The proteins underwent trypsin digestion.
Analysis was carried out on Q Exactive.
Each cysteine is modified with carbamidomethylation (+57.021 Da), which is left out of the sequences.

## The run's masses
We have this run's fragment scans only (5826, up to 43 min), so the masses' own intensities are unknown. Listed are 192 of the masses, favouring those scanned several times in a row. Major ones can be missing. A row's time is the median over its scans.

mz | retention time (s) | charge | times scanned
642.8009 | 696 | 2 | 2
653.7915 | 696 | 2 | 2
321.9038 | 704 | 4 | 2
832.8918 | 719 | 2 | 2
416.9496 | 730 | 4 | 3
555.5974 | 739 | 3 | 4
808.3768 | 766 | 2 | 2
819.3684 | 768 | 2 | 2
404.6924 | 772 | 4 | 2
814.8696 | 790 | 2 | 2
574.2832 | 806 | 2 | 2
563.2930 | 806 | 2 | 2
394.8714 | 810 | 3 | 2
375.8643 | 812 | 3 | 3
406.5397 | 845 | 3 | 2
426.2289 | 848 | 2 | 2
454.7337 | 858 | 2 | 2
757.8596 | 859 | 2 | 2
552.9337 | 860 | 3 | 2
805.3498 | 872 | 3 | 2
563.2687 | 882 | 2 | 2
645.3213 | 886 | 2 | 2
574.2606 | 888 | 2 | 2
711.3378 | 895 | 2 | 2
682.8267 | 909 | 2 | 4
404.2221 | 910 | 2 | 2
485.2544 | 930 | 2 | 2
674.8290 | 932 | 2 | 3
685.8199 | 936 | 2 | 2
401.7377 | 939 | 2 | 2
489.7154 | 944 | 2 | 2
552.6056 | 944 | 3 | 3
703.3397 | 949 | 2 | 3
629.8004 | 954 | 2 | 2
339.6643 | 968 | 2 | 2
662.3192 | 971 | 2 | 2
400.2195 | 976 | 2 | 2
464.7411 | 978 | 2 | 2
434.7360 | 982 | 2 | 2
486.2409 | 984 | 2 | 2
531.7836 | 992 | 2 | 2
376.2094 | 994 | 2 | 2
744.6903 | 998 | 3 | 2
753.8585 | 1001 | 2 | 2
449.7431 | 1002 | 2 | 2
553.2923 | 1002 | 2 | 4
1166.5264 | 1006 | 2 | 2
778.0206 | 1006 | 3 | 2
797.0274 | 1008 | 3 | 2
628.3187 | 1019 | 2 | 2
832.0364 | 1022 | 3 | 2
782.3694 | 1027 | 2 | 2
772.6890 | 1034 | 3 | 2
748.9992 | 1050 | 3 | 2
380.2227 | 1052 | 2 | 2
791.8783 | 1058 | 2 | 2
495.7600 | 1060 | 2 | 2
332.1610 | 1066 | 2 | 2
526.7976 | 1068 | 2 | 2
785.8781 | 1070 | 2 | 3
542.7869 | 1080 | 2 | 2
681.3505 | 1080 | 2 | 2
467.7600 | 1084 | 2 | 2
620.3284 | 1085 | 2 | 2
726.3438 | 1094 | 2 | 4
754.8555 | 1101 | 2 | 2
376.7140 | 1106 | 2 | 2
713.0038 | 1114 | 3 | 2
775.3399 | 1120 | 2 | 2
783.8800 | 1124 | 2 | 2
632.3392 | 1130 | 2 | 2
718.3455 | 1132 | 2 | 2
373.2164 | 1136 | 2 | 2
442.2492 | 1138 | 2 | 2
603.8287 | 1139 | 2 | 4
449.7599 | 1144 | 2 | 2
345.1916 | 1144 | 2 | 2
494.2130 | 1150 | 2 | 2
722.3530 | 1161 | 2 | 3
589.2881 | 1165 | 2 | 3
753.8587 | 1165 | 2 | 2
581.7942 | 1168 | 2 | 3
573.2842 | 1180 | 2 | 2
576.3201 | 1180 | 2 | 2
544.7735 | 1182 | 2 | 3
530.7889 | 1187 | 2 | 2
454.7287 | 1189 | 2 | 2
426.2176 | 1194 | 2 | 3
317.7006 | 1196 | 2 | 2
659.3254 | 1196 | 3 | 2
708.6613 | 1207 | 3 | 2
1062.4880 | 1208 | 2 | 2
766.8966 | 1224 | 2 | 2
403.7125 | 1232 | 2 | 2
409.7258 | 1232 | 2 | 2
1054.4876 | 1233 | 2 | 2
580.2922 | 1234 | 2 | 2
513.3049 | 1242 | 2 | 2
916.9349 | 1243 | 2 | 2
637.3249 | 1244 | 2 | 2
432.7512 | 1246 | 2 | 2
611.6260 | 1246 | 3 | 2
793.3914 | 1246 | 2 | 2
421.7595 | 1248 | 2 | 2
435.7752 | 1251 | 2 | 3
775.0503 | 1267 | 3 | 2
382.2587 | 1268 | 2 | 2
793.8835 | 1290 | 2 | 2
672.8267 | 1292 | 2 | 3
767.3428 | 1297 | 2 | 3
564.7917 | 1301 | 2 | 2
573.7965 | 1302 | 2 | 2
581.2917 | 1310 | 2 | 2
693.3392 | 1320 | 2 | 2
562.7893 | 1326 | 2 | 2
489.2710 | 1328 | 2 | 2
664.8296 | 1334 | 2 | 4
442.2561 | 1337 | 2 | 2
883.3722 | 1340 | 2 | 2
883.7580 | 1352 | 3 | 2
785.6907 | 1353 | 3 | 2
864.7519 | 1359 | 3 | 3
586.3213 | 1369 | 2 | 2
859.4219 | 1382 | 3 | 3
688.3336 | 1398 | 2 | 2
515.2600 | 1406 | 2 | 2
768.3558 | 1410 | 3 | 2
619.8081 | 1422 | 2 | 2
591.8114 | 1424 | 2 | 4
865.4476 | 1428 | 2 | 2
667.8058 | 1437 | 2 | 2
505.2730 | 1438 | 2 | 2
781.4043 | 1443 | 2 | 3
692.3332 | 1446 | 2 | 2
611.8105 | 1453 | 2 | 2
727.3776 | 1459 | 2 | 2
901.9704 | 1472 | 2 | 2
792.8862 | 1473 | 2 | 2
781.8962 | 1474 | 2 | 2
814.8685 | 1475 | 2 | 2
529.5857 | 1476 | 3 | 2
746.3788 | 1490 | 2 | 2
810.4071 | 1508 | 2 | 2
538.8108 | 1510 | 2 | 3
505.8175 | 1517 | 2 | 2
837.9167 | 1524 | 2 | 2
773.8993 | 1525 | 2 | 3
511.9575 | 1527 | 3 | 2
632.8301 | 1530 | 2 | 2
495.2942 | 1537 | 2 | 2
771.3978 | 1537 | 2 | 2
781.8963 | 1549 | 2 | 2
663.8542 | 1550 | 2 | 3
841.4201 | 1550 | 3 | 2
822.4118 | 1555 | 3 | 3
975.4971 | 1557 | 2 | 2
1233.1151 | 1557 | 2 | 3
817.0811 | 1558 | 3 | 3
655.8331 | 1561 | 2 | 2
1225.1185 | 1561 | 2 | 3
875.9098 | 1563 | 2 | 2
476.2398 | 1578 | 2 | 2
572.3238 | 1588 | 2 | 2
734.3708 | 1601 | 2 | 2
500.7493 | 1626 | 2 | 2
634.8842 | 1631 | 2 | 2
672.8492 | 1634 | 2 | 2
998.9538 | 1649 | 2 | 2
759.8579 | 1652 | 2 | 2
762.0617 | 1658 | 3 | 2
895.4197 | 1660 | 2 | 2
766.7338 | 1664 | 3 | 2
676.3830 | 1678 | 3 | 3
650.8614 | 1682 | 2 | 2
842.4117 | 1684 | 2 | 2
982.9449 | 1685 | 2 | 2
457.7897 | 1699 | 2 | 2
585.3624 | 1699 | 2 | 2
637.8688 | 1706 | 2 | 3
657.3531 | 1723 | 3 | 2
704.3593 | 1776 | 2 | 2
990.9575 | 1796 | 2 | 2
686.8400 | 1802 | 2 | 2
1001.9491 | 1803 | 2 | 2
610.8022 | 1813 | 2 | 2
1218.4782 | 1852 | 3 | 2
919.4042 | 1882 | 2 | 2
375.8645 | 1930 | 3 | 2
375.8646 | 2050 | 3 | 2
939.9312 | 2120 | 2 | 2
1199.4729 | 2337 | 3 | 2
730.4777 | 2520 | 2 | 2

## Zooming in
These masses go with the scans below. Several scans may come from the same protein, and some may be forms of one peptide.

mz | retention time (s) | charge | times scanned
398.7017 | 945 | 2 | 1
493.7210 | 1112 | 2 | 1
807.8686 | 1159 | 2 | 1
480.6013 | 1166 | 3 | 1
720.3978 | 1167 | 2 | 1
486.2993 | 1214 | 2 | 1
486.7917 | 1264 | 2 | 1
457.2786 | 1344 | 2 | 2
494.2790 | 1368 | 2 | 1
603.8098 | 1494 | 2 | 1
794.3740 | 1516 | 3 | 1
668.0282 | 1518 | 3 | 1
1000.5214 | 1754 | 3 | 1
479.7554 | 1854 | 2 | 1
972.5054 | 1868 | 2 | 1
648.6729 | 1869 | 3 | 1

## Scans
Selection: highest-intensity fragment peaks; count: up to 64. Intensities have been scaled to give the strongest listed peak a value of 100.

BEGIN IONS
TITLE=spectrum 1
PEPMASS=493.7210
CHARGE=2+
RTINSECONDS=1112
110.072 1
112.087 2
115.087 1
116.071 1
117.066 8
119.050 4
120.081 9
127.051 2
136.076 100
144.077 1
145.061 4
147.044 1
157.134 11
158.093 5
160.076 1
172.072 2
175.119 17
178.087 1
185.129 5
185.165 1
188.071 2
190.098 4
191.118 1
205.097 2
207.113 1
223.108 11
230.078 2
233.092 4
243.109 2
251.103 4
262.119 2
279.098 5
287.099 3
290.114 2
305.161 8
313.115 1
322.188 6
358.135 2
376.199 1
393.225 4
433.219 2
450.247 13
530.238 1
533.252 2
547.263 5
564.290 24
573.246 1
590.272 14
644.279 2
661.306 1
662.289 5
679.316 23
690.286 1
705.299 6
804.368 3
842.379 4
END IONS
What each peak is: 175.119: y1; 322.188: y2; 393.225: y3; 450.247: y4; 564.290: y5; 679.316: y6; 842.379: y7; 145.061: b2; 158.093: y1-NH3; 305.161: y2-NH3; 376.199: y3-NH3; 433.219: y4-NH3; 547.263: y5-NH3; 661.306: y6-H2O; 662.289: y6-NH3; 127.051: b2-H2O; 290.114: b3-H2O; 117.066: a2; 144.077: internal-NG-CO; 172.072: internal-NG; 223.108: internal-SY-CO; 230.078: internal-DN; 233.092: internal-SY-H2O; 243.109: internal-NGA; 251.103: internal-SY; 279.098: internal-YD; 287.099: internal-DNG; 358.135: internal-DNGA; 112.087: Imm-R-NH3; 120.081: Imm-F; 136.076: Imm-Y
What it could be:
1. GSYDNGAFR (confidence 0.99)

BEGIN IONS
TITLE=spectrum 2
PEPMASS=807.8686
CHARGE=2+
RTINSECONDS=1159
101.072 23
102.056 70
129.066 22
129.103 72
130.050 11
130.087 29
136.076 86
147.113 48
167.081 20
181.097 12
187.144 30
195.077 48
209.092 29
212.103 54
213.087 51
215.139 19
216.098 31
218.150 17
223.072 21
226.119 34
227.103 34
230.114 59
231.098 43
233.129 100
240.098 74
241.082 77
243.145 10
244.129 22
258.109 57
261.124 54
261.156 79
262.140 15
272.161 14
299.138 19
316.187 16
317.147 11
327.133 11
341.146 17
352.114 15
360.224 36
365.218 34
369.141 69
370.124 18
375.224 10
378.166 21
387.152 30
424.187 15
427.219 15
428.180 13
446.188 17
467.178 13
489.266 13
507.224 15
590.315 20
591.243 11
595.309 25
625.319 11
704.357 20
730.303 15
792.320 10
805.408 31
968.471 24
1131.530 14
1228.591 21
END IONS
What each peak is: 147.113: y1; 261.156: y2; 360.224: y3; 489.266: y4; 590.315: y5; 704.357: y6; 805.408: y7; 968.471: y8; 1131.530: y9; 1228.591: y10; 258.109: b2; 387.152: b3; 129.103: y1-H2O; 130.087: y1-NH3; 243.145: y2-H2O; 244.129: y2-NH3; 240.098: b2-H2O; 241.082: b2-NH3; 369.141: b3-H2O; 370.124: b3-NH3; 467.178: b4-NH3; 792.320: b6-H2O; 101.072: a1; 230.114: a2; 209.092: internal-EP-H2O; 213.087: internal-TE-H2O; 216.098: internal-TN; 227.103: internal-EP; 231.098: internal-TE; 233.129: internal-PY-CO; 261.124: internal-PY; 299.138: internal-YY-CO; 317.147: internal-TNT; 327.133: internal-YY; 424.187: internal-PYY; 428.180: internal-YYT; 446.188: internal-TNTE; 102.056: Imm-E; 136.076: Imm-Y
What it could be:
1. QEEPYYTNTEVNK (confidence 0.99)

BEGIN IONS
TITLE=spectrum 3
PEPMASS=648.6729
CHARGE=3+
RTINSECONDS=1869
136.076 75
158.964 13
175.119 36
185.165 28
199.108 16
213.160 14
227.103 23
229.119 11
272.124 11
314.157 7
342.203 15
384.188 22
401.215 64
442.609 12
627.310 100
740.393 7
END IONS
What each peak is: 175.119: y1; 401.215: y3; 627.310: y5; 314.157: y5++; 740.393: y6; 213.160: b2; 342.203: b3; 384.188: y3-NH3; 185.165: a2; 199.108: internal-PE-CO; 227.103: internal-PE; 229.119: internal-VE; 272.124: internal-AEA; 136.076: Imm-Y
What it could be:
1. IVELAEALDSYIPEPER (confidence 0.90)

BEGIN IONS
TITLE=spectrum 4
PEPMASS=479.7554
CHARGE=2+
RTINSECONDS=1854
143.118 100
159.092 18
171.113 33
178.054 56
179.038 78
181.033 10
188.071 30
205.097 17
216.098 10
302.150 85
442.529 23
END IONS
What each peak is: 205.097: y1; 302.150: y2; 171.113: b2; 143.118: a2; 216.098: internal-NT; 159.092: Imm-W
What it could be:
1. GILSANTPW (confidence 0.70)

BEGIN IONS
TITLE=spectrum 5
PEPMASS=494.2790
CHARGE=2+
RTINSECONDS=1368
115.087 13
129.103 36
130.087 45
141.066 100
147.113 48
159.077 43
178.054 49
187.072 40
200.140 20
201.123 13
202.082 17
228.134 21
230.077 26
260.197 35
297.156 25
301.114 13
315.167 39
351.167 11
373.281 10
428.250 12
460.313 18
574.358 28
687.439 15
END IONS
What each peak is: 147.113: y1; 260.197: y2; 373.281: y3; 460.313: y4; 574.358: y5; 687.439: y6; 187.072: b2; 301.114: b3; 129.103: y1-H2O; 130.087: y1-NH3; 159.077: a2; 200.140: internal-NI-CO; 201.123: internal-SL; 202.082: internal-NS; 228.134: internal-NI; 230.077: internal-DN; 297.156: internal-INS-H2O; 315.167: internal-INS; 428.250: internal-INSL
What it could be:
1. ADNINSLLK (confidence 0.99)

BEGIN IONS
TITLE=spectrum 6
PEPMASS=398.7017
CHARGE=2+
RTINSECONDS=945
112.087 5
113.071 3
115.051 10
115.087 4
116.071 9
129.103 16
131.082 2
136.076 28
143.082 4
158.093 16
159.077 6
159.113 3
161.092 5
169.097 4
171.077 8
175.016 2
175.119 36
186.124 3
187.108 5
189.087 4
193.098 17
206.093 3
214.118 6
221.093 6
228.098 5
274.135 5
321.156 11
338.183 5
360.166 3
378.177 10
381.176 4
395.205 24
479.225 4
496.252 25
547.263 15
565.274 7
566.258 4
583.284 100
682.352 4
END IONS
What each peak is: 175.119: y1; 338.183: y2; 395.205: y3; 496.252: y4; 583.284: y5; 682.352: y6; 115.051: b2; 214.118: b3; 158.093: y1-NH3; 321.156: y2-NH3; 378.177: y3-NH3; 479.225: y4-NH3; 565.274: y5-H2O; 566.258: y5-NH3; 186.124: a3; 131.082: internal-TG-CO; 159.077: internal-TG; 159.113: internal-VS-CO; 161.092: internal-ST-CO; 169.097: internal-VS-H2O; 171.077: internal-ST-H2O; 187.108: internal-VS; 189.087: internal-ST; 193.098: internal-GY-CO; 221.093: internal-GY; 112.087: Imm-R-NH3; 136.076: Imm-Y
What it could be:
1. GGVSTGYR (confidence 0.99)

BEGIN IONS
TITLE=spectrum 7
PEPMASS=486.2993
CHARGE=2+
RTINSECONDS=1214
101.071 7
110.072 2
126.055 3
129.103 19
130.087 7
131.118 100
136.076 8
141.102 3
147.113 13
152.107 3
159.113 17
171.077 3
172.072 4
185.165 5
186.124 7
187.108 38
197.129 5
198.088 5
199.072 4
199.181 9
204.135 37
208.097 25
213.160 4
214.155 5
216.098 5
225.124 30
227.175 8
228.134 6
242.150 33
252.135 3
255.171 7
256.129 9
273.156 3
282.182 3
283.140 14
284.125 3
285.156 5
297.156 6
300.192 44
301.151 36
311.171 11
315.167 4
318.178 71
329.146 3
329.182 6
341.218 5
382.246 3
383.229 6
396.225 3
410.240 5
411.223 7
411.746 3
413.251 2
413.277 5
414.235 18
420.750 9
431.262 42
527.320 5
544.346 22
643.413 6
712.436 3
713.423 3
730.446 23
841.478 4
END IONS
What each peak is: 147.113: y1; 204.135: y2; 318.178: y3; 431.262: y4; 544.346: y5; 643.413: y6; 730.446: y7; 242.150: b2; 329.182: b3; 129.103: y1-H2O; 130.087: y1-NH3; 186.124: y2-H2O; 187.108: y2-NH3; 301.151: y3-NH3; 413.251: y4-H2O; 414.235: y4-NH3; 527.320: y5-NH3; 712.436: y7-H2O; 713.423: y7-NH3; 841.478: y8-NH3; 420.750: y8-H2O++; 225.124: b2-NH3; 311.171: b3-H2O; 410.240: b4-H2O; 411.223: b4-NH3; 214.155: a2; 172.072: internal-NG; 185.165: internal-VI-CO; 198.088: internal-QS-H2O; 199.181: internal-II-CO; 213.160: internal-VI; 216.098: internal-QS; 227.175: internal-II; 228.134: internal-IN; 282.182: internal-SVI-H2O; 285.156: internal-ING; 297.156: internal-QSV-H2O; 300.192: internal-SVI; 315.167: internal-QSV; 341.218: internal-IIN; 413.277: internal-SVII; 101.071: Imm-Q
What it could be:
1. LQSVIINGK (confidence 0.99)

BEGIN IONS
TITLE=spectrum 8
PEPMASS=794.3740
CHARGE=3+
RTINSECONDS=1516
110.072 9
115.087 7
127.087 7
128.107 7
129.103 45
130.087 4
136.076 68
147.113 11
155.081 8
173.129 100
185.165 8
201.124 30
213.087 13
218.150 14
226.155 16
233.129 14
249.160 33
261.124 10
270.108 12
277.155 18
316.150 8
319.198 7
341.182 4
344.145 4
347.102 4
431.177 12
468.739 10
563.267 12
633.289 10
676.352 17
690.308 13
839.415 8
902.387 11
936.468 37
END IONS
What each peak is: 147.113: y1; 218.150: y2; 319.198: y3; 563.267: y5; 676.352: y6; 839.415: y7; 936.468: y8; 468.739: y8++; 201.124: b2; 316.150: b3; 431.177: b4; 129.103: y1-H2O; 130.087: y1-NH3; 173.129: a2; 127.087: internal-GP-CO; 155.081: internal-GP; 213.087: internal-PD; 226.155: internal-PK; 233.129: internal-PY-CO; 249.160: internal-YL-CO; 261.124: internal-PY; 270.108: internal-GPD; 277.155: internal-YL; 341.182: internal-PKD; 344.145: internal-LDD; 633.289: internal-PKDYE; 690.308: internal-PKDYEG; 136.076: Imm-Y
What it could be:
1. SLDDLPKDYEGPDPYLDETAK (confidence 0.99)

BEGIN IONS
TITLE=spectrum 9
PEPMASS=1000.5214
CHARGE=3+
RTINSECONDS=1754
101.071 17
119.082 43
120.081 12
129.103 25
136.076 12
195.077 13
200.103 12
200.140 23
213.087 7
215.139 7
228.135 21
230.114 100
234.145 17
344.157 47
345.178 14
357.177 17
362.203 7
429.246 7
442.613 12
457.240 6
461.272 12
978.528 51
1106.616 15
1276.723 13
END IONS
What each peak is: 234.145: y2; 362.203: y3; 461.272: y4; 978.528: y9; 1106.616: y10; 1276.723: y12; 230.114: b2; 344.157: b3; 457.240: b4; 129.103: y1-H2O; 345.178: y3-NH3; 213.087: b2-NH3; 429.246: a4; 200.103: internal-AQ; 200.140: internal-NI-CO; 215.139: internal-LT; 228.135: internal-NI; 357.177: internal-NIE; 101.071: Imm-Q; 120.081: Imm-F; 136.076: Imm-Y
What it could be:
1. TQNIELTAQYDFADLGLKPSLGYVQSK (confidence 0.90)

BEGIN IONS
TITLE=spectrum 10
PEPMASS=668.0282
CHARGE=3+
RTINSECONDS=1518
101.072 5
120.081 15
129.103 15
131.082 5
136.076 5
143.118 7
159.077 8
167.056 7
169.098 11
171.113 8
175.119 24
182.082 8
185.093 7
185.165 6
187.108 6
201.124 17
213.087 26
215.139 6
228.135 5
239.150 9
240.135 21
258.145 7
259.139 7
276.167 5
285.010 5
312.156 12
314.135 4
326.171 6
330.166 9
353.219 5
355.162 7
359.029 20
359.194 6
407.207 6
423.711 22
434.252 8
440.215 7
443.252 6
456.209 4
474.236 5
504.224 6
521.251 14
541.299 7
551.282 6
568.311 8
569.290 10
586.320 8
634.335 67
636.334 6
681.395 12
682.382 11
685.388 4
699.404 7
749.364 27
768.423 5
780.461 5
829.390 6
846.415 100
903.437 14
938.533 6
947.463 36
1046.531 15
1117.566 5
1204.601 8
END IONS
What each peak is: 175.119: y1; 276.167: y2; 407.207: y3; 521.251: y4; 634.335: y5; 749.364: y6; 846.415: y7; 423.711: y7++; 947.463: y8; 474.236: y8++; 1046.531: y9; 1117.566: y10; 1204.601: y11; 586.320: b5; 699.404: b6; 443.252: b8++; 259.139: y2-NH3; 504.224: y4-NH3; 829.390: y7-NH3; 239.150: b2-H2O; 240.135: b2-NH3; 355.162: b3-NH3; 456.209: b4-NH3; 568.311: b5-H2O; 569.290: b5-NH3; 681.395: b6-H2O; 682.382: b6-NH3; 780.461: b7-H2O; 434.252: b8-H2O++; 938.533: b9-H2O; 101.072: a1; 131.082: internal-SA-CO; 143.118: internal-AV-CO; 159.077: internal-SA; 169.098: internal-VS-H2O; 171.113: internal-AV; 185.093: internal-PD-CO; 187.108: internal-VS; 201.124: internal-VT; 213.087: internal-PD; 215.139: internal-TL; 228.135: internal-LN; 258.145: internal-VSA; 312.156: internal-DTL-H2O; 314.135: internal-TPD; 326.171: internal-PDL; 330.166: internal-DTL; 359.194: internal-SAVT; 440.215: internal-PDLN
What it could be:
1. QKDTLIVSAVTPDLNMTR (confidence 0.99)

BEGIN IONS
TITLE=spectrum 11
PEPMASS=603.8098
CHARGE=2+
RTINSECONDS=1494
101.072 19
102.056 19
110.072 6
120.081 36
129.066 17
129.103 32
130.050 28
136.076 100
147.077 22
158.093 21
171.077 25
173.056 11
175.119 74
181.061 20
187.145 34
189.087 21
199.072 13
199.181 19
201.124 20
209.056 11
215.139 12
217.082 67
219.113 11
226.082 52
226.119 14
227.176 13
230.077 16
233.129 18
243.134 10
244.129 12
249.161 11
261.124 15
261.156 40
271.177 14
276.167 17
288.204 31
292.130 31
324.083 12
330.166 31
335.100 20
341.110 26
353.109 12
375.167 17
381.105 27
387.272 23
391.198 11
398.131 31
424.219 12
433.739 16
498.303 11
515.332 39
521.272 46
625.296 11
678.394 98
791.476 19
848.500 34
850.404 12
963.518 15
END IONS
What each peak is: 175.119: y1; 288.204: y2; 387.272: y3; 515.332: y4; 678.394: y5; 791.476: y6; 848.500: y7; 158.093: y1-NH3; 271.177: y2-NH3; 498.303: y4-NH3; 226.082: b2-H2O; 341.110: b3-H2O; 398.131: b4-H2O; 102.056: a1; 173.056: internal-DG; 230.077: internal-ND; 292.130: internal-YQ; 391.198: internal-YQV; 101.072: Imm-Q; 136.076: Imm-Y
What it could be:
1. ENDGLYQVLR (confidence 0.99)

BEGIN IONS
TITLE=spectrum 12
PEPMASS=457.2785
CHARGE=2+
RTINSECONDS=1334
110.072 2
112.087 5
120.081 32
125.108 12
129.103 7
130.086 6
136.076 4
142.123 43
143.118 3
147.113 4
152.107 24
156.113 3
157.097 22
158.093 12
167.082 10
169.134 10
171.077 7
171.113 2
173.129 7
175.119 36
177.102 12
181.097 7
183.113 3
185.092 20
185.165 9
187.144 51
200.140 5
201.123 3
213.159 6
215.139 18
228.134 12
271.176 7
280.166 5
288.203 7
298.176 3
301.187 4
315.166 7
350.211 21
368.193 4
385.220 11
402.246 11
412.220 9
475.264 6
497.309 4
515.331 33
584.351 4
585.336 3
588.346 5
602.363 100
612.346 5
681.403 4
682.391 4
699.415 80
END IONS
What each peak is: 175.119: y1; 288.203: y2; 402.246: y3; 515.331: y4; 602.363: y5; 699.415: y6; 350.211: y6++; 215.139: b2; 158.093: y1-NH3; 271.176: y2-NH3; 385.220: y3-NH3; 584.351: y5-H2O; 585.336: y5-NH3; 681.403: y6-H2O; 682.391: y6-NH3; 187.144: a2; 157.097: internal-PS-CO; 167.082: internal-PS-H2O; 173.129: internal-SL-CO; 183.113: internal-SL-H2O; 185.092: internal-PS; 200.140: internal-LN-CO; 201.123: internal-SL; 228.134: internal-LN; 280.166: internal-PSL-H2O; 298.176: internal-PSL; 315.166: internal-SLN; 412.220: internal-PSLN; 112.087: Imm-R-NH3
What it could be:
1. LTPSLNLR (confidence 0.99)

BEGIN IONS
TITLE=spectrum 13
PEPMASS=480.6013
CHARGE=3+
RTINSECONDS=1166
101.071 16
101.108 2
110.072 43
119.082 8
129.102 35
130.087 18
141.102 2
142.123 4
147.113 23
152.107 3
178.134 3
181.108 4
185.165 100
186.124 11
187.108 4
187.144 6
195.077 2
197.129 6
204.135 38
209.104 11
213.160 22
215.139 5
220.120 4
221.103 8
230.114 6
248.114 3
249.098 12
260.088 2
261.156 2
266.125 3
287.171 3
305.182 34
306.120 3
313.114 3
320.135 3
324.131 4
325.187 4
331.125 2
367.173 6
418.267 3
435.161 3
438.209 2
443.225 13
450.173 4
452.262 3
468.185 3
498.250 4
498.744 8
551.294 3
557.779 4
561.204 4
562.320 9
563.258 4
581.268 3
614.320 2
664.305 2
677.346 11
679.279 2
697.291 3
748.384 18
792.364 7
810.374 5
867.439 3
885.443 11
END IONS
What each peak is: 147.113: y1; 204.135: y2; 305.182: y3; 418.267: y4; 562.320: y6; 677.346: y7; 748.384: y8; 885.443: y9; 443.225: y9++; 557.779: y11++; 614.320: y12++; 213.160: b2; 129.102: y1-H2O; 130.087: y1-NH3; 186.124: y2-H2O; 187.108: y2-NH3; 287.171: y3-H2O; 867.439: y9-H2O; 498.250: y10-H2O++; 498.744: y10-NH3++; 185.165: a2; 181.108: internal-HA-CO; 187.144: internal-LT-CO; 197.129: internal-LT-H2O; 209.104: internal-HA; 215.139: internal-LT; 230.114: internal-TQ; 260.088: internal-DGS; 266.125: internal-QH; 324.131: internal-HAD; 331.125: internal-ADGS; 367.173: internal-TQH; 438.209: internal-TQHA; 101.071: Imm-Q; 101.108: Imm-K; 110.072: Imm-H
What it could be:
1. LVLTQHADGSITGK (confidence 0.99)

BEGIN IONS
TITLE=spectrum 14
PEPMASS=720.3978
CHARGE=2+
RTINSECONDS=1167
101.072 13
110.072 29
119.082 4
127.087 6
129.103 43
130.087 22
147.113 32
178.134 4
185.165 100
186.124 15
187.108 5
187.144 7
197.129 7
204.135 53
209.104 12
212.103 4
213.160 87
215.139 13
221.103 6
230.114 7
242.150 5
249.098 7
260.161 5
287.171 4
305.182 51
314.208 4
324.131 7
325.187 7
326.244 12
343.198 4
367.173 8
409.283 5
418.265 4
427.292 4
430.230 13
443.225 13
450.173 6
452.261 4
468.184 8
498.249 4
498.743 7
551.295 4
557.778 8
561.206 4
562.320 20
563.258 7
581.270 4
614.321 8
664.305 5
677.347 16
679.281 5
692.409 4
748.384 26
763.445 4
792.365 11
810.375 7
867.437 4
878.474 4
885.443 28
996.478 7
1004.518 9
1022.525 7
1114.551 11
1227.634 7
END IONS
Same neutral mass as scan 13, in a different charge state and at about the same time. Shared peaks include that scan's y4, y6, y7, y8, y9, y9++, y11++ and y12++.
What each peak is: 147.113: y1; 204.135: y2; 305.182: y3; 418.265: y4; 562.320: y6; 677.347: y7; 748.384: y8; 885.443: y9; 443.225: y9++; 1114.551: y11; 557.778: y11++; 1227.634: y12; 614.321: y12++; 213.160: b2; 326.244: b3; 427.292: b4; 692.409: b6; 763.445: b7; 878.474: b8; 1022.525: b10; 129.103: y1-H2O; 130.087: y1-NH3; 186.124: y2-H2O; 187.108: y2-NH3; 287.171: y3-H2O; 867.437: y9-H2O; 996.478: y10-NH3; 498.249: y10-H2O++; 498.743: y10-NH3++; 409.283: b4-H2O; 1004.518: b10-H2O; 185.165: a2; 187.144: internal-LT-CO; 197.129: internal-LT-H2O; 209.104: internal-HA; 212.103: internal-TQ-H2O; 215.139: internal-LT; 230.114: internal-TQ; 314.208: internal-VLT; 324.131: internal-HAD; 325.187: internal-LTQ-H2O; 343.198: internal-LTQ; 367.173: internal-TQH; 101.072: Imm-Q; 110.072: Imm-H
What it could be:
1. LVLTQHADGSITGK (confidence 0.99)

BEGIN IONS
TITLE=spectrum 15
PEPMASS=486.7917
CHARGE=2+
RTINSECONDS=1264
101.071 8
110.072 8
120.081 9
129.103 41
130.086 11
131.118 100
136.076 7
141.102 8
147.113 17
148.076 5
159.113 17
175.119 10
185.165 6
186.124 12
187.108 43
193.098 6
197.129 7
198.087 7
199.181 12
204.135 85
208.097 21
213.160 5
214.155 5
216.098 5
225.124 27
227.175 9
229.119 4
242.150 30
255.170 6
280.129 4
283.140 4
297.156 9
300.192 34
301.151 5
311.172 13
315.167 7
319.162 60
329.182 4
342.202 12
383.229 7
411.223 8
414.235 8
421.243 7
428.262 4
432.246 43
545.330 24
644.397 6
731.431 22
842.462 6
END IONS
Compared with scan 7, this peptide measures about 0.98 Da heavier. Shared peaks include scan 7's b2, b3, y1 and y2. Shifted by that mass: that scan's y3 to 319.162, y4 to 432.246, y5 to 545.330, y6 to 644.397, y7 to 731.431.
What each peak is: 147.113: y1; 204.135: y2; 319.162: y3; 432.246: y4; 545.330: y5; 644.397: y6; 731.431: y7; 242.150: b2; 329.182: b3; 129.103: y1-H2O; 130.086: y1-NH3; 186.124: y2-H2O; 187.108: y2-NH3; 301.151: y3-H2O; 414.235: y4-H2O; 842.462: y8-NH3; 421.243: y8-H2O++; 225.124: b2-NH3; 311.172: b3-H2O; 411.223: b4-NH3; 214.155: a2; 185.165: internal-VI-CO; 198.087: internal-QS-H2O; 199.181: internal-II-CO; 213.160: internal-VI; 216.098: internal-QS; 227.175: internal-II; 229.119: internal-IN(deam); 297.156: internal-QSV-H2O; 300.192: internal-SVI; 315.167: internal-QSV; 342.202: internal-IIN(deam); 101.071: Imm-Q
What it could be:
1. LQSVIIN(deam)GK (confidence 0.99)

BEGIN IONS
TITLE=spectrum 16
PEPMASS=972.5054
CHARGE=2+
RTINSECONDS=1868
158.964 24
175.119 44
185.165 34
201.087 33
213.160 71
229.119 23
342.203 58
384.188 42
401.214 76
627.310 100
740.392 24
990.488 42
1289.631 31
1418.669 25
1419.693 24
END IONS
Same neutral mass as scan 3, at another charge and at about the same time. The peaks in common include that scan's b2, b3, y1, y3, y5 and y6.
What each peak is: 175.119: y1; 401.214: y3; 627.310: y5; 740.392: y6; 990.488: y8; 1289.631: y11; 1418.669: y12; 213.160: b2; 342.203: b3; 384.188: y3-NH3; 185.165: a2; 201.087: internal-AE; 229.119: internal-VE
What it could be:
1. IVELAEALDSYIPEPER (confidence 0.99)

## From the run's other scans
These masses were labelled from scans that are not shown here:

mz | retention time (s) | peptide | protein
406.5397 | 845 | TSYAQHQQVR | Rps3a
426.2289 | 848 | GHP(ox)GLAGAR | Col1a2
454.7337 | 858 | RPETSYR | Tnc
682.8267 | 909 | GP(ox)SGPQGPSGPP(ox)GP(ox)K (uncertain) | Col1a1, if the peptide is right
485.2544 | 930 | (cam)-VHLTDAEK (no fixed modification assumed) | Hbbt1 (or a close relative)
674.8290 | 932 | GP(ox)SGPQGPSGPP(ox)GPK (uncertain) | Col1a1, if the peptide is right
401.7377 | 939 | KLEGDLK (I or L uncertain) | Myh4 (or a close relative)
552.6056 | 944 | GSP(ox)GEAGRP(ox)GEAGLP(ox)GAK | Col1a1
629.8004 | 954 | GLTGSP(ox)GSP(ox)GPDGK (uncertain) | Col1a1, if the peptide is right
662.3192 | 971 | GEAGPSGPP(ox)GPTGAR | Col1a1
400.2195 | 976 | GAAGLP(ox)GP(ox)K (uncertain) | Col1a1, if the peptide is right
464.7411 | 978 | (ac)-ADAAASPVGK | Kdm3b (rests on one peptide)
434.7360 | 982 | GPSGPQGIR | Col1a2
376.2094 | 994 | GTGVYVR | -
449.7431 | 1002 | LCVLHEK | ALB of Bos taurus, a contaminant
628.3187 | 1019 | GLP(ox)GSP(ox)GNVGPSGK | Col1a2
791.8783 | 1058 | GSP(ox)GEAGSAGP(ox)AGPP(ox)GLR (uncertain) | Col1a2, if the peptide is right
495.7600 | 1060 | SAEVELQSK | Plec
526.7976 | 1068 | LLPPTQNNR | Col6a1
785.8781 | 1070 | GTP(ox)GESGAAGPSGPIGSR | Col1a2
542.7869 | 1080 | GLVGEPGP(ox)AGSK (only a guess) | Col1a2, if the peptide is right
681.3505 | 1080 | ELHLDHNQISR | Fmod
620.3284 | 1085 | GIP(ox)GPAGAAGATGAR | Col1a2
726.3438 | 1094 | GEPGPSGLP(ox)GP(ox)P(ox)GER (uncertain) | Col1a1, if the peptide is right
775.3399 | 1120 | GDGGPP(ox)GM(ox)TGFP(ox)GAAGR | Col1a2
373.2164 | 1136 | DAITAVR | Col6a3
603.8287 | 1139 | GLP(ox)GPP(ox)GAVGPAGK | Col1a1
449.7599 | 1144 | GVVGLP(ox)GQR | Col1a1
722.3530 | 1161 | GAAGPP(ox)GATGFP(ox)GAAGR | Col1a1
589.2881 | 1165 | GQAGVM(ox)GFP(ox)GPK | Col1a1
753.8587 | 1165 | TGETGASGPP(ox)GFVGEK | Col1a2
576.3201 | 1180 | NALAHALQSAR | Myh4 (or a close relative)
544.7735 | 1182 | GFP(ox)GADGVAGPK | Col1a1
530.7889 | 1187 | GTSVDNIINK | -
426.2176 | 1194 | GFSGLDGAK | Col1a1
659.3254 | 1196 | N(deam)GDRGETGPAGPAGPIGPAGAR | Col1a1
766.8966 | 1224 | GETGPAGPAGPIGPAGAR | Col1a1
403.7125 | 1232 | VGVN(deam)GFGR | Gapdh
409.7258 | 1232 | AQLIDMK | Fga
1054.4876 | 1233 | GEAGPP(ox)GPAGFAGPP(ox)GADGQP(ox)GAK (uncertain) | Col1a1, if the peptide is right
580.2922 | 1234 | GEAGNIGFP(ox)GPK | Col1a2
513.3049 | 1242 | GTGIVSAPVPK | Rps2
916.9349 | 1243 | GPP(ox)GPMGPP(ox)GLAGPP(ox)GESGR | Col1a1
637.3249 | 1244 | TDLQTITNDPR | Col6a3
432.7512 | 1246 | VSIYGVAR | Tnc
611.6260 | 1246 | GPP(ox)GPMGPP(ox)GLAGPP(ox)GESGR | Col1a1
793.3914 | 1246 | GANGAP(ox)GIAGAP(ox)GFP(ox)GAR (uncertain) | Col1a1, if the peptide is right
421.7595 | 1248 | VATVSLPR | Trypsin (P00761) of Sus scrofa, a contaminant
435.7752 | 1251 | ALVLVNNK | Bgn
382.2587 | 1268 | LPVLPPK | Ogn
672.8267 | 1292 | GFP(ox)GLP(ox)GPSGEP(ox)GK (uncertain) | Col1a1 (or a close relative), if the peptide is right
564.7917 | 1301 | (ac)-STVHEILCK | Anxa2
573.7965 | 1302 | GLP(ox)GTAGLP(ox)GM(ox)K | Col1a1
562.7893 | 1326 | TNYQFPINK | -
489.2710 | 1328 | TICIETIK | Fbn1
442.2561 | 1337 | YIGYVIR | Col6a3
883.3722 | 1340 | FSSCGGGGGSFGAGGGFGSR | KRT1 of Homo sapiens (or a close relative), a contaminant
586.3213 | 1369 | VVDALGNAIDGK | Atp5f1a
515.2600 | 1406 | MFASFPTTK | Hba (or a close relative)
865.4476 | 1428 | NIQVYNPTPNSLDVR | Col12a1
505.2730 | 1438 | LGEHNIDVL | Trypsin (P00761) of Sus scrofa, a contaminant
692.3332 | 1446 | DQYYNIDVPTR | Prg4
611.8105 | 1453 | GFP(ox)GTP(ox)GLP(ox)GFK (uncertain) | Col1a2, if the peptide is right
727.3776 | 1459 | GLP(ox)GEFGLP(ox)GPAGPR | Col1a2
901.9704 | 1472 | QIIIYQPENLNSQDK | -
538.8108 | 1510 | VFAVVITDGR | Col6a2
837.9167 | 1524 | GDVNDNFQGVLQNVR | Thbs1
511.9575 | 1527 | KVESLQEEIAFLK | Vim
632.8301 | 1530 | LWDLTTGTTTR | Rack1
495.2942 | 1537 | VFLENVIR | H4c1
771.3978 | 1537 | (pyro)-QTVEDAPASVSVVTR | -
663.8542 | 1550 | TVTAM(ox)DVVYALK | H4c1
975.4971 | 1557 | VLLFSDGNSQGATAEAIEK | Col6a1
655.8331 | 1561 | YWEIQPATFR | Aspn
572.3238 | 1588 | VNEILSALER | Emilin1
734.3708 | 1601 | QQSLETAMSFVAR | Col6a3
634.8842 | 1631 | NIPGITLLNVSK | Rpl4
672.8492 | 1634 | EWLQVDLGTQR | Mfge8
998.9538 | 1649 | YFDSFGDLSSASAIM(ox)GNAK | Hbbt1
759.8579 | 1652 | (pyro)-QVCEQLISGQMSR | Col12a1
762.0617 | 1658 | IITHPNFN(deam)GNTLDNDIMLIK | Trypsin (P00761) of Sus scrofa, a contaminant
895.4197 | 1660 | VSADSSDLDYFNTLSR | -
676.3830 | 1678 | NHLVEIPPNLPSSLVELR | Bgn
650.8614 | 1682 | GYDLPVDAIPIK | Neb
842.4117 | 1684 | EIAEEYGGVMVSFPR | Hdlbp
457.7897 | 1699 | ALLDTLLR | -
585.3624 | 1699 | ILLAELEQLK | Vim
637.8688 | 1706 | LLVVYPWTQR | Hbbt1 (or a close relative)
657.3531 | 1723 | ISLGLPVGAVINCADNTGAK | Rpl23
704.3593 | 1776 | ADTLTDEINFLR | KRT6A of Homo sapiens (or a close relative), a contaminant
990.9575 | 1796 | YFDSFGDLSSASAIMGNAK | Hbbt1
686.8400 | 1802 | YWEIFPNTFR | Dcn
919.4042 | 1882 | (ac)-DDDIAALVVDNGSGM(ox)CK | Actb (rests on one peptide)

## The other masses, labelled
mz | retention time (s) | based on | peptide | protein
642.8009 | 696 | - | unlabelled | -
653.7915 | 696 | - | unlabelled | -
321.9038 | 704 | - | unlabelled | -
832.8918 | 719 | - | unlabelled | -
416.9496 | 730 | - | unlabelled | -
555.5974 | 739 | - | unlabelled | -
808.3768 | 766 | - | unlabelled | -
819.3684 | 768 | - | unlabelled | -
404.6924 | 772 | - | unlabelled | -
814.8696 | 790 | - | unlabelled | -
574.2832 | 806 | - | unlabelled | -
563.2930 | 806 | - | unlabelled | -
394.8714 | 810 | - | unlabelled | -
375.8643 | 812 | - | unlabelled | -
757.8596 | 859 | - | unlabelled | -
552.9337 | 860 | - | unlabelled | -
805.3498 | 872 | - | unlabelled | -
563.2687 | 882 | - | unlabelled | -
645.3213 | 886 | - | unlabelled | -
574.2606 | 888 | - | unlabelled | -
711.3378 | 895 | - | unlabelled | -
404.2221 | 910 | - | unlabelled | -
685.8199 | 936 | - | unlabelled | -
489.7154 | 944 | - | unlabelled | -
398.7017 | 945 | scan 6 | GGVSTGYR | -
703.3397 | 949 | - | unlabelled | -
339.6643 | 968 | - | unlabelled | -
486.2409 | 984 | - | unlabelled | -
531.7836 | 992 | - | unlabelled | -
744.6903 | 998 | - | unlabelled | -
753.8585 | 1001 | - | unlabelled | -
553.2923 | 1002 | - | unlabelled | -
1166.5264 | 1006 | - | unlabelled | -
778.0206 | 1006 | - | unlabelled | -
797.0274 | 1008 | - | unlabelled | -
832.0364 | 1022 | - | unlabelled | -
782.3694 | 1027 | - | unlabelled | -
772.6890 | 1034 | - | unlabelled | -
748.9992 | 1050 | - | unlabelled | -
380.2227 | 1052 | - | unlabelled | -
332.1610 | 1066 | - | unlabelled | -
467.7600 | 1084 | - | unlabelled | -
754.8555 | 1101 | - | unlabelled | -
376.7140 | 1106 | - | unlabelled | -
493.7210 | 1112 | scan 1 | GSYDNGAFR | -
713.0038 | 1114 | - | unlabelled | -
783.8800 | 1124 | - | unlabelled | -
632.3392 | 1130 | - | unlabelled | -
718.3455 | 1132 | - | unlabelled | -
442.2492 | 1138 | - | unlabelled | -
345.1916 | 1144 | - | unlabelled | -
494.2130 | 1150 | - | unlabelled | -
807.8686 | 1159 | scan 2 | QEEPYYTNTEVNK | -
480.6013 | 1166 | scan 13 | LVLTQHADGSITGK | -
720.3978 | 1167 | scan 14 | LVLTQHADGSITGK | -
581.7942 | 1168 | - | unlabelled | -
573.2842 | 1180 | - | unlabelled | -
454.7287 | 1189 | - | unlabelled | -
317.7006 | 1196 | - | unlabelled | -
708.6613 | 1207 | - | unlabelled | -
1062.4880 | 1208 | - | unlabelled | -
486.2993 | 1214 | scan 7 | LQSVIINGK | -
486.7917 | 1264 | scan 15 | LQSVIIN(deam)GK | -
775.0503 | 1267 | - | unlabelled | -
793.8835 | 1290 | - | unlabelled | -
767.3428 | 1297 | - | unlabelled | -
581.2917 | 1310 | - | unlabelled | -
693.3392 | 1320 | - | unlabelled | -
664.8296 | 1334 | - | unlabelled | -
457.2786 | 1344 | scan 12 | LTPSLNLR | -
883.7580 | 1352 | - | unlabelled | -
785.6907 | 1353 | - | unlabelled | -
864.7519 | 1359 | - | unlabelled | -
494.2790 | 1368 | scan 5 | ADNINSLLK | -
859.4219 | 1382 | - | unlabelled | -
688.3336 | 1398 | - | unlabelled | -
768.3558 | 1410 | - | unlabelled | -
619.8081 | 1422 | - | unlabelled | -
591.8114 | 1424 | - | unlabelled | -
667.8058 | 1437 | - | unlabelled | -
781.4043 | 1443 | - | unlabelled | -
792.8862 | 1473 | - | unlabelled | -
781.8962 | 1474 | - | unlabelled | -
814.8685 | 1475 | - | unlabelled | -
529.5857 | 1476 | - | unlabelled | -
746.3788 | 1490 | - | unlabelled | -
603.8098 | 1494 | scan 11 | ENDGLYQVLR | -
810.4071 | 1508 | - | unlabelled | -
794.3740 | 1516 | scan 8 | SLDDLPKDYEGPDPYLDETAK | -
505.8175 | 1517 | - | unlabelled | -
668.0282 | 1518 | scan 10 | QKDTLIVSAVTPDLNMTR | -
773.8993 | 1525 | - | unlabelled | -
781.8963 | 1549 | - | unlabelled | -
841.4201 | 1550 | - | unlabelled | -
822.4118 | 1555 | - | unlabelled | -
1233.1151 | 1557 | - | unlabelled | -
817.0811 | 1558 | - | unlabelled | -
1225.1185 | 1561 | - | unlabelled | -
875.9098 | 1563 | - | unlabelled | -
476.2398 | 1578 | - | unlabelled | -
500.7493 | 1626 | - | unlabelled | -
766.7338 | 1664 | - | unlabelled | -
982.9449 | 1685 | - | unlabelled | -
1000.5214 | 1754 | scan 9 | TQNIELTAQYDFADLGLKPSLGYVQSK | -
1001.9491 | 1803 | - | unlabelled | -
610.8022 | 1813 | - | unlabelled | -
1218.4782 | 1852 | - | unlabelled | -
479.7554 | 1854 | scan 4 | GILSANTPW (uncertain) | -
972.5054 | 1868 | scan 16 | IVELAEALDSYIPEPER | -
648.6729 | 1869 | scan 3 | IVELAEALDSYIPEPER | -
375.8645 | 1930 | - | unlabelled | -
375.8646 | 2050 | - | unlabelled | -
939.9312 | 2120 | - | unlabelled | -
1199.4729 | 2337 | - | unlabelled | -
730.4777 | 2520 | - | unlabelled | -